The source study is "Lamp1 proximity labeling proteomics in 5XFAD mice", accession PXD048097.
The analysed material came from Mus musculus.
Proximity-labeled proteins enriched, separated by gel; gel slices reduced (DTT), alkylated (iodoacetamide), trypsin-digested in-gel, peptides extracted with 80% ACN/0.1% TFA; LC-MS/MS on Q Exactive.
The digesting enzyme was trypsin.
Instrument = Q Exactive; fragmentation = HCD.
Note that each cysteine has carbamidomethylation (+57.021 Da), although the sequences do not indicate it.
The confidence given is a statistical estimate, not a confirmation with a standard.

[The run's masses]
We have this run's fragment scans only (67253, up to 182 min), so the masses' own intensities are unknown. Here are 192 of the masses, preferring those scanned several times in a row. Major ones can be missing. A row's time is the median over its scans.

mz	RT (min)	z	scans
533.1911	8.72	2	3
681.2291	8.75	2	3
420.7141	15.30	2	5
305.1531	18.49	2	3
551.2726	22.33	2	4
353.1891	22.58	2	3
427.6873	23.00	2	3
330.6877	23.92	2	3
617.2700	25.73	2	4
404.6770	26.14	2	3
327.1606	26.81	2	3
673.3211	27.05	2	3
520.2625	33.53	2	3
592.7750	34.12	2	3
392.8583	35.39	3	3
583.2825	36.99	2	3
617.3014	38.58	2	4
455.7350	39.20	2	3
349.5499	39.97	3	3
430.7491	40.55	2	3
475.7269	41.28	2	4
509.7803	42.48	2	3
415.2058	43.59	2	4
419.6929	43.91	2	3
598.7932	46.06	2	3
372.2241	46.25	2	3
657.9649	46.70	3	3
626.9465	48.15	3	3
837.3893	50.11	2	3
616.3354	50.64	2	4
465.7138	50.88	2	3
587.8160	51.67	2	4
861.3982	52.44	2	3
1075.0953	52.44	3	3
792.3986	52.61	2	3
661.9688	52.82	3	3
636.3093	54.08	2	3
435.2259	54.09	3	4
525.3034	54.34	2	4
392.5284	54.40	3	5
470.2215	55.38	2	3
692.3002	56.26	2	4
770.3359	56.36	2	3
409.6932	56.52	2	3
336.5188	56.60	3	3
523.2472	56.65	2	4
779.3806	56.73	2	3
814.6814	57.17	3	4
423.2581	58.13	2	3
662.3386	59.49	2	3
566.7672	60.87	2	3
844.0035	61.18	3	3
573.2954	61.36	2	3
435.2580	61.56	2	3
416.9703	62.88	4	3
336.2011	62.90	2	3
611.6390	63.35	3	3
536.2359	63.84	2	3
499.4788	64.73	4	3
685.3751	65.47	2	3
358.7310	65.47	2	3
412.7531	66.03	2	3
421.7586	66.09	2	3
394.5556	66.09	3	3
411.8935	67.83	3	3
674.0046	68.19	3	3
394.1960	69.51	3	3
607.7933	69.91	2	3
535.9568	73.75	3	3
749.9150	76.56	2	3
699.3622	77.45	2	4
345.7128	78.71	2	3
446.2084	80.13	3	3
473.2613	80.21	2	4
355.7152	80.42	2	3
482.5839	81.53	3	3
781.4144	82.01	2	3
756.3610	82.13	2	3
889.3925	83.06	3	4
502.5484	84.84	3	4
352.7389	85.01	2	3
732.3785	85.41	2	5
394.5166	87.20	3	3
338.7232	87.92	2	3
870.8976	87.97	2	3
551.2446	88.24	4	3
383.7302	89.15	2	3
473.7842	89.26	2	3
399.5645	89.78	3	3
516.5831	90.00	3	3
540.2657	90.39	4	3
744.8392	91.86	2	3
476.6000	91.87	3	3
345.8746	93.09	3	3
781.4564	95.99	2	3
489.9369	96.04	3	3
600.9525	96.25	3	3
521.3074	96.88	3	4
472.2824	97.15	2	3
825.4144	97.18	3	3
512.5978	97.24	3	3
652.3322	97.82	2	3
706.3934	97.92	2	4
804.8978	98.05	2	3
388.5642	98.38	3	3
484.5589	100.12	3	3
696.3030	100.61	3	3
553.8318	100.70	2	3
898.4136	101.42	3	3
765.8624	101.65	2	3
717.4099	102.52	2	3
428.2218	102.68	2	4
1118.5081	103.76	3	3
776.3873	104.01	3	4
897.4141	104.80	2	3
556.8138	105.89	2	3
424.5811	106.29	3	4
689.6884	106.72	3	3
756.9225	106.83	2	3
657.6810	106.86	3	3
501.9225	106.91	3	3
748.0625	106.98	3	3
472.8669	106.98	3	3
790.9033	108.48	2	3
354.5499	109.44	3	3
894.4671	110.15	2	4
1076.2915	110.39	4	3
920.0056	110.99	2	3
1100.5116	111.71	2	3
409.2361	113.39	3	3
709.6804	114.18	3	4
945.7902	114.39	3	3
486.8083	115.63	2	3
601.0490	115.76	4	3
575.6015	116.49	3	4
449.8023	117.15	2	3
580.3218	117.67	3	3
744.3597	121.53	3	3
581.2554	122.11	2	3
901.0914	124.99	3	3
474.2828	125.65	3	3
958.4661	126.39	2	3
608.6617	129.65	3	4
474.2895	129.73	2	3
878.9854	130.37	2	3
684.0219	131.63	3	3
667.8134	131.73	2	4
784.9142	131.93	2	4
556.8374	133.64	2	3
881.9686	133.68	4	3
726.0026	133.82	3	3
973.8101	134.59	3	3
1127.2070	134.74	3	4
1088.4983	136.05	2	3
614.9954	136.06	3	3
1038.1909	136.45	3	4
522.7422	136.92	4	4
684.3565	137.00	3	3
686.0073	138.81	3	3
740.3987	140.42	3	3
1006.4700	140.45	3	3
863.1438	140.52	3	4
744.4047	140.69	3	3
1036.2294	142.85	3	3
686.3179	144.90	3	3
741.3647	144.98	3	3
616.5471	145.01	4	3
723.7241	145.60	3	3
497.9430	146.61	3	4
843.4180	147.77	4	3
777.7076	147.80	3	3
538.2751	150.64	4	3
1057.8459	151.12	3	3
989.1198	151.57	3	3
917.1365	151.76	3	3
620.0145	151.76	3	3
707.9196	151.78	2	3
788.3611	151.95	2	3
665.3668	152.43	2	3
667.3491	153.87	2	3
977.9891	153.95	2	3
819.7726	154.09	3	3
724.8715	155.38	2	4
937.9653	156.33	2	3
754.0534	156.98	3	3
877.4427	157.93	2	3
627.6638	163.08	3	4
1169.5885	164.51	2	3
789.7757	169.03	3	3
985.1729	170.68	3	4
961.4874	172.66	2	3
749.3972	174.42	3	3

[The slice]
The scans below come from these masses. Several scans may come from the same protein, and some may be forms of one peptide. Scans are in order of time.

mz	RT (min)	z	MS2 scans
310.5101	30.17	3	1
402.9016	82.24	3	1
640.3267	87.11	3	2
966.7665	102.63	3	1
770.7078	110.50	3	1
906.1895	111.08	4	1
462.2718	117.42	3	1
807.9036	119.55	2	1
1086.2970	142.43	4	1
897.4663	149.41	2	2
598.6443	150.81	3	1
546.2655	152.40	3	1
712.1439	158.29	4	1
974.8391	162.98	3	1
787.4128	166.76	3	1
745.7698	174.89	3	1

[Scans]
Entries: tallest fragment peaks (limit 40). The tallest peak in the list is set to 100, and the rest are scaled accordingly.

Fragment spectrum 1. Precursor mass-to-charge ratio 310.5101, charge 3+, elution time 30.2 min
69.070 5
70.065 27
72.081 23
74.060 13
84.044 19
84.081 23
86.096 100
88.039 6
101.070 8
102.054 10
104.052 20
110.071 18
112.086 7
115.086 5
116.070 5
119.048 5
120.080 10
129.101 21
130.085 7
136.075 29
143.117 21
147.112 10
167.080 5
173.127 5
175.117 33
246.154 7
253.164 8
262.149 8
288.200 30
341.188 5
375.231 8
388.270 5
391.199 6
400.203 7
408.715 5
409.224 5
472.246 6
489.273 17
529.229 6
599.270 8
Possible peptides:
1. DRLEGAIR, 0.50
2. IRQEDLR, 0.10
Source protein: HAUS augmin-like complex subunit 4 (Haus4, Q8BFT2), if the peptide is right
Annotated peaks, taking the likeliest candidate: E-H2O immonium (84.044), L/I immonium (86.096), a1 (88.039), E immonium (102.054), R-NH3 immonium (112.086), y1 (175.117), y2 (288.200)

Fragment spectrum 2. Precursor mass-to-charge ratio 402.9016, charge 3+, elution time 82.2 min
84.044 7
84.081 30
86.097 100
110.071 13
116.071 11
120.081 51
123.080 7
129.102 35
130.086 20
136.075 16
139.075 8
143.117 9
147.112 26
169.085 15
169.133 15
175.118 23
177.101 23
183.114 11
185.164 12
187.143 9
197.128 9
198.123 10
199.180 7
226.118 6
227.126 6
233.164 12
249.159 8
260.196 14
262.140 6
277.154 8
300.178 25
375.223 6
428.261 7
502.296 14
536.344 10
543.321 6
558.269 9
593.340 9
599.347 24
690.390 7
Possible peptides:
1. KNPM[+15.9949]ALYILK, 0.99
Source protein: Hepatic and glial cell adhesion molecule (Hepacam, Q640R3)
Annotated peaks: K-NH3 immonium (84.081), L/I immonium (86.097), y1-H2O (129.102), y1-NH3 (130.086), Y immonium (136.075), y1 (147.112), y3++ (187.143), b2-NH3 (226.118), y2 (260.196), y4 (536.344), b5 (558.269)

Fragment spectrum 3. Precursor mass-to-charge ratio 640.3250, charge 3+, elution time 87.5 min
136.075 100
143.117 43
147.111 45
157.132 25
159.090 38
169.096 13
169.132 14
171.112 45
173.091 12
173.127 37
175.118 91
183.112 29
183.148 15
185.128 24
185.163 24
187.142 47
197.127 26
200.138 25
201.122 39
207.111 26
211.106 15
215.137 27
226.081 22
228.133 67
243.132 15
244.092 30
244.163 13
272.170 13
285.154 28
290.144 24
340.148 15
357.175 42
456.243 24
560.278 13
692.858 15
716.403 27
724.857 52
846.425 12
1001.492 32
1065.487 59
Possible peptides:
1. LNEIGLNVSM[+15.9949]DGQLKDR with an M+1 precursor, 0.85
2. LNEIGLN[+0.9840]VSM[+15.9949]DGQLKDR, 0.05
Source protein: Microtubule-associated protein (Map4, E9PZ43)
Annotated peaks, taking the likeliest candidate: y1 (175.118), a2 (200.138), b2-NH3 (211.106), b2 (228.133), internal GLN (285.154), y2 (290.144), b3-NH3 (340.148), b3 (357.175), y13-CH4SO++ (692.858), y6 (716.403), y13++ (724.857), y9-CH4SO (1001.492), y9 (1065.487)

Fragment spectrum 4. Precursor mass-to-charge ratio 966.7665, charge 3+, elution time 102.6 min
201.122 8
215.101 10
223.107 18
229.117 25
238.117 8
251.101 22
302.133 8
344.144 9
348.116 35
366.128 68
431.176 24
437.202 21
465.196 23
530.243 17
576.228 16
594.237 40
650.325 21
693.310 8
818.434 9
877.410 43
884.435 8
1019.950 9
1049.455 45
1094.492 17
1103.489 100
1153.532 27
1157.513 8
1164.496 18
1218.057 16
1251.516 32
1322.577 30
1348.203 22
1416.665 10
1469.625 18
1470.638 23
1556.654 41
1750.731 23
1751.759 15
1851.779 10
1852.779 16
Possible peptides:
1. YSDVEVPASVTGHSFASDGDSGTCSPLR, 0.99
Source protein: Alpha-adducin (Add1, Q9QYC0)
Annotated peaks: internal VT (201.122), internal DV (215.101), a2 (223.107), internal VE (229.117), b2 (251.101), internal SDV (302.133), internal DVE (344.144), b3-H2O (348.116), b3 (366.128), internal SDVE (431.176), a4 (437.202), b4 (465.196), b5-H2O (576.228), b5 (594.237), b6 (693.310), y8 (877.410), y10 (1049.455), y22-H2O++ (1094.492), y22++ (1103.489), y11 (1164.496), y12 (1251.516), y14 (1469.625), y14 iso1 (1470.638), y15 (1556.654), y17 (1750.731), y18 (1851.779), y18 iso1 (1852.779)

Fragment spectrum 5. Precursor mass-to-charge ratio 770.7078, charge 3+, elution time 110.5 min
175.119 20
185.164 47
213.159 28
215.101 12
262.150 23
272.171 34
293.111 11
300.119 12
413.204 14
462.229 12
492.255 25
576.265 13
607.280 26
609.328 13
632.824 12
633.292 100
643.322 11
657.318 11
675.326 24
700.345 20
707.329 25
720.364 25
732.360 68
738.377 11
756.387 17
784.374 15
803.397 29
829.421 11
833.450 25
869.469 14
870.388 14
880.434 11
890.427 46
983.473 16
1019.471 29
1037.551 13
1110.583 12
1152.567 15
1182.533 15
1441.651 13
Possible peptides:
1. EELPSDLLPPTSSPM[+15.9949]PSPM[+15.9949]PR, 0.90
Source protein: Microtubule-associated protein (Map4, E9PZ43)
Annotated peaks: y1 (175.119), y2 (272.171), y13-CH4SO++ (675.326), y6 (700.345), y13++ (707.329), b7 (784.374), y8-CH4SO (880.434)

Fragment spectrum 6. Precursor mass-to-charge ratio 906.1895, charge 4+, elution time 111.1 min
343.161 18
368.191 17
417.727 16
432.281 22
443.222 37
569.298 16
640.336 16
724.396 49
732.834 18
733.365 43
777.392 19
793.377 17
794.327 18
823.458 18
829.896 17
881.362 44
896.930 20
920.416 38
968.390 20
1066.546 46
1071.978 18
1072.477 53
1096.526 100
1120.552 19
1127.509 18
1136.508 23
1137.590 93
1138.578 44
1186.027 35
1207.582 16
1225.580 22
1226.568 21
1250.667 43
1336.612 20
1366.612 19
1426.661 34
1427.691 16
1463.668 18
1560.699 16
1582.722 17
Possible peptides:
1. LASGNPAIVQDAIVESSEGEATQQEPEHGEDTIAK with an M+1 precursor, 0.90
Source protein: WD repeat and FYVE domain-containing protein 3 (Wdfy3, Q6VNB8)
Annotated peaks: internal VQD (343.161), y4 (432.281), b5 (443.222), b8 (724.396), y13-NH3++ (732.834), y7 (733.365), b9 (823.458), y17++ (920.416), b11 (1066.546), y20++ (1071.978), y20++ iso1 (1072.477), y10 (1096.526), b12-NH3 (1120.552), y21-H2O++ (1127.509), y21++ (1136.508), b12 (1137.590), y22++ (1186.027), parent+++ (1207.582), y11 (1225.580), b13 (1250.667), y12-NH3 (1336.612), y13-H2O (1463.668), y14 (1582.722)

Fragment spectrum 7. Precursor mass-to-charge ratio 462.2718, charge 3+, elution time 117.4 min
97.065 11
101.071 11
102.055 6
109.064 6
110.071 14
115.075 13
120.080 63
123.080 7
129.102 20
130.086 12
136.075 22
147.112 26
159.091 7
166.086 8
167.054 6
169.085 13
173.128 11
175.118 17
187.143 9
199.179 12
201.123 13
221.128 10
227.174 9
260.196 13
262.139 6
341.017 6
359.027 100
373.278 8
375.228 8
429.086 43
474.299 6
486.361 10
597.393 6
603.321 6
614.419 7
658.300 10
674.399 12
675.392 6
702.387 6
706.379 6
Possible peptides:
1. KCKEPQQIILK, 0.99
Source protein: Regulator of G-protein signaling 18 (Rgs18, Q99PG4)
Annotated peaks: Q immonium (101.071), E immonium (102.055), y1-H2O (129.102), y1-NH3 (130.086), y1 (147.112), y3++ (187.143), y2 (260.196), y3 (373.278), y4 (486.361), y5-NH3 (597.393), y5 (614.419)

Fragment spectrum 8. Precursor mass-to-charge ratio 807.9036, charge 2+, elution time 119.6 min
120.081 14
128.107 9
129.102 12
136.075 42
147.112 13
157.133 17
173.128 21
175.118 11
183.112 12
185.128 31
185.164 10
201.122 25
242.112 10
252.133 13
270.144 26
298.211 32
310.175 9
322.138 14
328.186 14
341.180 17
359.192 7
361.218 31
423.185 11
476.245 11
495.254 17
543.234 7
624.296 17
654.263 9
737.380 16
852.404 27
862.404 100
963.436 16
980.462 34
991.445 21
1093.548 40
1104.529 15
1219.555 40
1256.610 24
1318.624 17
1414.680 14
Possible peptides:
1. VTSAYLQDIENAYK, 0.99
Source protein: NADH dehydrogenase [ubiquinone] 1 alpha subcomplex subunit 10, mitochondrial (Ndufa10, Q99LC3)
Annotated peaks: y1-H2O (129.102), Y immonium (136.075), y1 (147.112), a2 (173.128), b2-H2O (183.112), b2 (201.122), b3-H2O (270.144), y2 (310.175), internal SAY (322.138), b4-H2O (341.180), b4 (359.192), internal TSAY (423.185), y4 (495.254), y5 (624.296), y6 (737.380), y7 (852.404), y8-NH3 (963.436), y8 (980.462), y9 (1093.548), y10 (1256.610), y12 (1414.680)
Likely also present: AILVDLEPGTMDSVR [z=2] - y1 (175.118), b2 (185.128), b3 (298.211), y3 (361.218), y4 (476.245), y8 (862.404), y9 (991.445), y10 (1104.529), y11 (1219.555), y12 (1318.624)

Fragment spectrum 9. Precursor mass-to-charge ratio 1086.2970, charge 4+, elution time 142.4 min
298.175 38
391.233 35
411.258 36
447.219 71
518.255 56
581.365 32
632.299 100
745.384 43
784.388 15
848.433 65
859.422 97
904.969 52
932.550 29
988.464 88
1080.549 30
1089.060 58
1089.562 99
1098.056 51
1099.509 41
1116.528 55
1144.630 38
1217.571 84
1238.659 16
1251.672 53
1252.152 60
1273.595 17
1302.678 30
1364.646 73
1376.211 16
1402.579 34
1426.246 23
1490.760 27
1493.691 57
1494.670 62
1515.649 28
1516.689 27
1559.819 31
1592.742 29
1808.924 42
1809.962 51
Possible peptides:
1. SPLLVAITHPDPTSEHLPTTSPPITM[+15.9949]VEFTQENLNAGQDK, 0.99
Source protein: Microtubule-associated protein (Map4, E9PZ43)
Annotated peaks: b3 (298.175), b4 (411.258), y4 (447.219), y5 (518.255), b6 (581.365), y6 (632.299), y7 (745.384), b16++ (848.433), y8 (859.422), b17++ (904.969), b9 (932.550), y9 (988.464), b21-H2O++ (1089.060), b21-H2O++ iso1 (1089.562), b21++ (1098.056), y10-NH3 (1099.509), y10 (1116.528), b11 (1144.630), y11 (1217.571), b24++ (1251.672), y12 (1364.646), y13 (1493.691), y14 (1592.742), b17 (1808.924)

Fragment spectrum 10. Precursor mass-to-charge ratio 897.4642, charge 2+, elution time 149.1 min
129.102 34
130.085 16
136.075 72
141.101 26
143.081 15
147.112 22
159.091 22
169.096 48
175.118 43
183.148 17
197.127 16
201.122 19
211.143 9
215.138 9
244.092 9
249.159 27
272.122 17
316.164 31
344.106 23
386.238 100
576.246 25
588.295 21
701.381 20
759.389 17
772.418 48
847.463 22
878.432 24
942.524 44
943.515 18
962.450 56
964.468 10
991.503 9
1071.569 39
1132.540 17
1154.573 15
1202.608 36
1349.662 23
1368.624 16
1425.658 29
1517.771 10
Possible peptides:
1. LYPAFMEGIALSDPAAK, 0.99
Source protein: Active breakpoint cluster region-related protein (Abr, Q5SSL4)
Annotated peaks: y1-H2O (129.102), y1-NH3 (130.085), Y immonium (136.075), internal PA-CO (141.101), internal AA (143.081), y1 (147.112), internal PA (169.096), y2-NH3 (201.122), a2 (249.159), internal PAF (316.164), y4 (386.238), internal PAFME (576.246), y6 (588.295), y7 (701.381), y15++ (759.389), y8 (772.418), y10 (942.524), y11 (1071.569), y12 (1202.608), y13 (1349.662), y15 (1517.771)

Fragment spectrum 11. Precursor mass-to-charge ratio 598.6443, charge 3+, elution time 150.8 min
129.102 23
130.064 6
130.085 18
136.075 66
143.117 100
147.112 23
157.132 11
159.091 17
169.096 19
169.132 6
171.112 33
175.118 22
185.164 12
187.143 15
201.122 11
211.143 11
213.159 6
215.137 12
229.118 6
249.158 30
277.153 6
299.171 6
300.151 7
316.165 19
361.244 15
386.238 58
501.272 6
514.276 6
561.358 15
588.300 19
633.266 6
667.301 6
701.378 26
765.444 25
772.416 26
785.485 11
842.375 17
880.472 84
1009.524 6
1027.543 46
The same neutral mass as scan 10, in a different charge state, but 2 min later. Recurring here: scan 10's y1, y4, y6, y7 and y8.
Possible peptides:
1. LYPAFMEGIALSDPAAK, 0.90
Source protein: Active breakpoint cluster region-related protein (Abr, Q5SSL4)
Annotated peaks: y1-H2O (129.102), y1-NH3 (130.085), Y immonium (136.075), y1 (147.112), y2-NH3 (201.122), a2 (249.158), b2 (277.153), internal EGI (300.151), internal PAF (316.165), y4 (386.238), y6 (588.300), internal PAFMEG (633.266), y7 (701.378), y8 (772.416)

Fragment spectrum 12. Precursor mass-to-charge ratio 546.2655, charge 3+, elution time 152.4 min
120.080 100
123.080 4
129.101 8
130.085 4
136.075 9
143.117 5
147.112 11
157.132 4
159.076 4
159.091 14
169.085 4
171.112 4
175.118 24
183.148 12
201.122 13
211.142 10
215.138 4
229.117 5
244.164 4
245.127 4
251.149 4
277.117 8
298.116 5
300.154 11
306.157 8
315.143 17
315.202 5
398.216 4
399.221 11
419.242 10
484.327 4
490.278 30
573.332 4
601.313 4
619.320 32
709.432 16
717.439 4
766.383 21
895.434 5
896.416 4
Possible peptides:
1. WQIGEQEFEALMR, 0.99
Source protein: Alpha-adducin (Add1, Q9QYC0)
Annotated peaks: F immonium (120.080), internal IG-CO (143.117), W immonium (159.091), internal IG (171.112), y1 (175.118), internal EF (277.117), b2-NH3 (298.116), internal IGE (300.154), y2 (306.157), b2 (315.143), y3 (419.242), y4 (490.278), y5-H2O (601.313), y5 (619.320), y6 (766.383), y7 (895.434)

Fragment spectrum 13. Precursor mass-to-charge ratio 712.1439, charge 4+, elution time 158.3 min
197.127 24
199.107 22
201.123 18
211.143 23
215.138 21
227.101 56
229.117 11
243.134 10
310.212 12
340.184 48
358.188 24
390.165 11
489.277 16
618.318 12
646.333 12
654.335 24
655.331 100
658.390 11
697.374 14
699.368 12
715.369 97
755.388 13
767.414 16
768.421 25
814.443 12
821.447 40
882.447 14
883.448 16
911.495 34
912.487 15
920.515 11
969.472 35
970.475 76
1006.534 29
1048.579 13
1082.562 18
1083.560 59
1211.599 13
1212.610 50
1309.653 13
Possible peptides:
1. LTLPEYLPPHAVIYIDVPVPEVQSR, 0.90
Source protein: NADH dehydrogenase [ubiquinone] 1 alpha subcomplex subunit 10, mitochondrial (Ndufa10, Q99LC3)
Annotated peaks: b2-H2O (197.127), b2 (215.138), b3-H2O (310.212), internal LPE (340.184), y6++ (358.188), internal PEY (390.165), y4 (489.277), y5 (618.318), b6-H2O (699.368), y6 (715.369), y7 (814.443), y8 (911.495)

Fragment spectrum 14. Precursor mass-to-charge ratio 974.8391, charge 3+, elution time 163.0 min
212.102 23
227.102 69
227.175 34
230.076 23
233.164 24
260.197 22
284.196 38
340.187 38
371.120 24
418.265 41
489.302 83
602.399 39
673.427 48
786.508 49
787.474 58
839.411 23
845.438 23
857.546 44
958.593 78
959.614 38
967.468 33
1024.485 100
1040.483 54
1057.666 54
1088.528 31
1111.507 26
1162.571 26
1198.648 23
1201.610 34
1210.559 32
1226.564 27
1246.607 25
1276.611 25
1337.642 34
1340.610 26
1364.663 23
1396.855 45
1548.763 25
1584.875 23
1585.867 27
Possible peptides:
1. AVFDANNKDILLMLSDM[+15.9949]DINAIAGTLK, 0.85
Source protein: Active breakpoint cluster region-related protein (Abr, Q5SSL4)
Annotated peaks: y2 (260.197), y4 (418.265), y5 (489.302), y7 (673.427), y8 (787.474), b10 (1088.528), b11 (1201.610), y13 (1364.663)

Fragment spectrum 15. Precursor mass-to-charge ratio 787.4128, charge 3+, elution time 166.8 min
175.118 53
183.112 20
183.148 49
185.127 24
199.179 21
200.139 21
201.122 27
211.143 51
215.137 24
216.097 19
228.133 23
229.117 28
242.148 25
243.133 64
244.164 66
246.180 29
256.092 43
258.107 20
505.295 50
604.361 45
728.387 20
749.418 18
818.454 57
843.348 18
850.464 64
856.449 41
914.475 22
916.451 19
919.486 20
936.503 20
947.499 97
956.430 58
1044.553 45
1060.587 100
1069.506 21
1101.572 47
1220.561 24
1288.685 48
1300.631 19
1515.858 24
Possible peptides:
1. GTDSGAQEVVKDILEDVVTSAVK, 0.90
Source protein: Brefeldin A-inhibited guanine nucleotide-exchange protein 2 (Arfgef2, A2A5R2)
Annotated peaks: internal VT-H2O (183.112), internal VT (201.122), internal LE-CO (215.137), internal SGA (216.097), internal EV (229.117), internal LE (243.133), y2 (246.180), b3-H2O (256.092), internal QE (258.107), y5 (505.295), y6 (604.361), y14-H2O++ (749.418), y8 (818.454), y17++ (936.503), y9 (947.499), y10 (1060.587), y21++ (1101.572), y12 (1288.685), b13 (1300.631), y14 (1515.858)

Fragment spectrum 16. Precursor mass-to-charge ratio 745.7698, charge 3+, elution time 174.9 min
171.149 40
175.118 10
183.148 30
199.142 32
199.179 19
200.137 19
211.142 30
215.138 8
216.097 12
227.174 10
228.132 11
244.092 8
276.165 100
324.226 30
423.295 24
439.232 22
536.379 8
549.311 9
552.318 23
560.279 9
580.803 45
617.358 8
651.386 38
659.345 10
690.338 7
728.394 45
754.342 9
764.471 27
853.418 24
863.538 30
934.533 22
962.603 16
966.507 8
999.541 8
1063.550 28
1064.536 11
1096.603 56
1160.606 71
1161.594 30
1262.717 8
Possible peptides:
1. VVLPMPILVLPPIVMSM[+15.9949]LEK, 0.45
2. VVLPMPILVLPPIVM[+15.9949]SMLEK, 0.45
Source protein: Sideroflexin-5 (Sfxn5, Q925N0)
Annotated peaks, taking the likeliest candidate: a2 (171.149), b2 (199.142), internal PIL (324.226), internal PILV (423.295), internal LPMP (439.232), internal PILVL (536.379), internal PMPIL (552.318), y10++ (580.803), internal PMPILV (651.386), y6 (754.342), y7 (853.418), b8 (863.538), b9 (962.603), y8 (966.507), y9 (1063.550), y10-CH4SO (1096.603), y10 (1160.606)

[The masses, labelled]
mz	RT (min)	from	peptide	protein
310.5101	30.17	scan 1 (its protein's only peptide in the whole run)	DRLEGAIR (uncertain)	Haus4, if the peptide is right (rests on one peptide)
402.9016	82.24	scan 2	KNPM[+15.9949]ALYILK	Hepacam
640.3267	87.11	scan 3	LNEIGLNVSM[+15.9949]DGQLKDR with an M+1 precursor	Map4
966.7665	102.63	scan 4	YSDVEVPASVTGHSFASDGDSGTCSPLR	Add1
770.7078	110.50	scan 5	EELPSDLLPPTSSPM[+15.9949]PSPM[+15.9949]PR	Map4
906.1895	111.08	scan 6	LASGNPAIVQDAIVESSEGEATQQEPEHGEDTIAK with an M+1 precursor	Wdfy3
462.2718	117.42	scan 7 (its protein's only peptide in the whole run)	KCKEPQQIILK	Rgs18 (rests on one peptide)
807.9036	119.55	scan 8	VTSAYLQDIENAYK	Ndufa10
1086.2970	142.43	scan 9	SPLLVAITHPDPTSEHLPTTSPPITM[+15.9949]VEFTQENLNAGQDK	Map4
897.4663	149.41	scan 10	LYPAFMEGIALSDPAAK	Abr
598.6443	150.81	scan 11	LYPAFMEGIALSDPAAK	Abr
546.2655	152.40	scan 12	WQIGEQEFEALMR	Add1
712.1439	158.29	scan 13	LTLPEYLPPHAVIYIDVPVPEVQSR	Ndufa10
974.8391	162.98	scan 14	AVFDANNKDILLMLSDM[+15.9949]DINAIAGTLK	Abr
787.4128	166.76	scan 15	GTDSGAQEVVKDILEDVVTSAVK	Arfgef2
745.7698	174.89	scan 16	VVLPMPILVLPPIVMSM[+15.9949]LEK (site uncertain)	Sfxn5

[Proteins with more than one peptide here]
- Scans 3, 5 and 9: 3 peptides of Microtubule-associated protein (Map4, E9PZ43). These scans cover residues 52-68, 230-269 and 322-342 of its 933 residues.
- Scans 4 and 12: 2 peptides of Alpha-adducin (Add1, Q9QYC0). These scans cover residues 370-382 and 407-434 of its 735 residues.
- Scans 8 and 13: 2 peptides of NADH dehydrogenase [ubiquinone] 1 alpha subcomplex subunit 10, mitochondrial (Ndufa10, Q99LC3). These scans cover residues 193-217 and 229-242 of its 355 residues.
- Scans 10, 11 and 14: 2 peptides of Active breakpoint cluster region-related protein (Abr, Q5SSL4). These scans cover residues 696-722 and 737-753 of its 859 residues.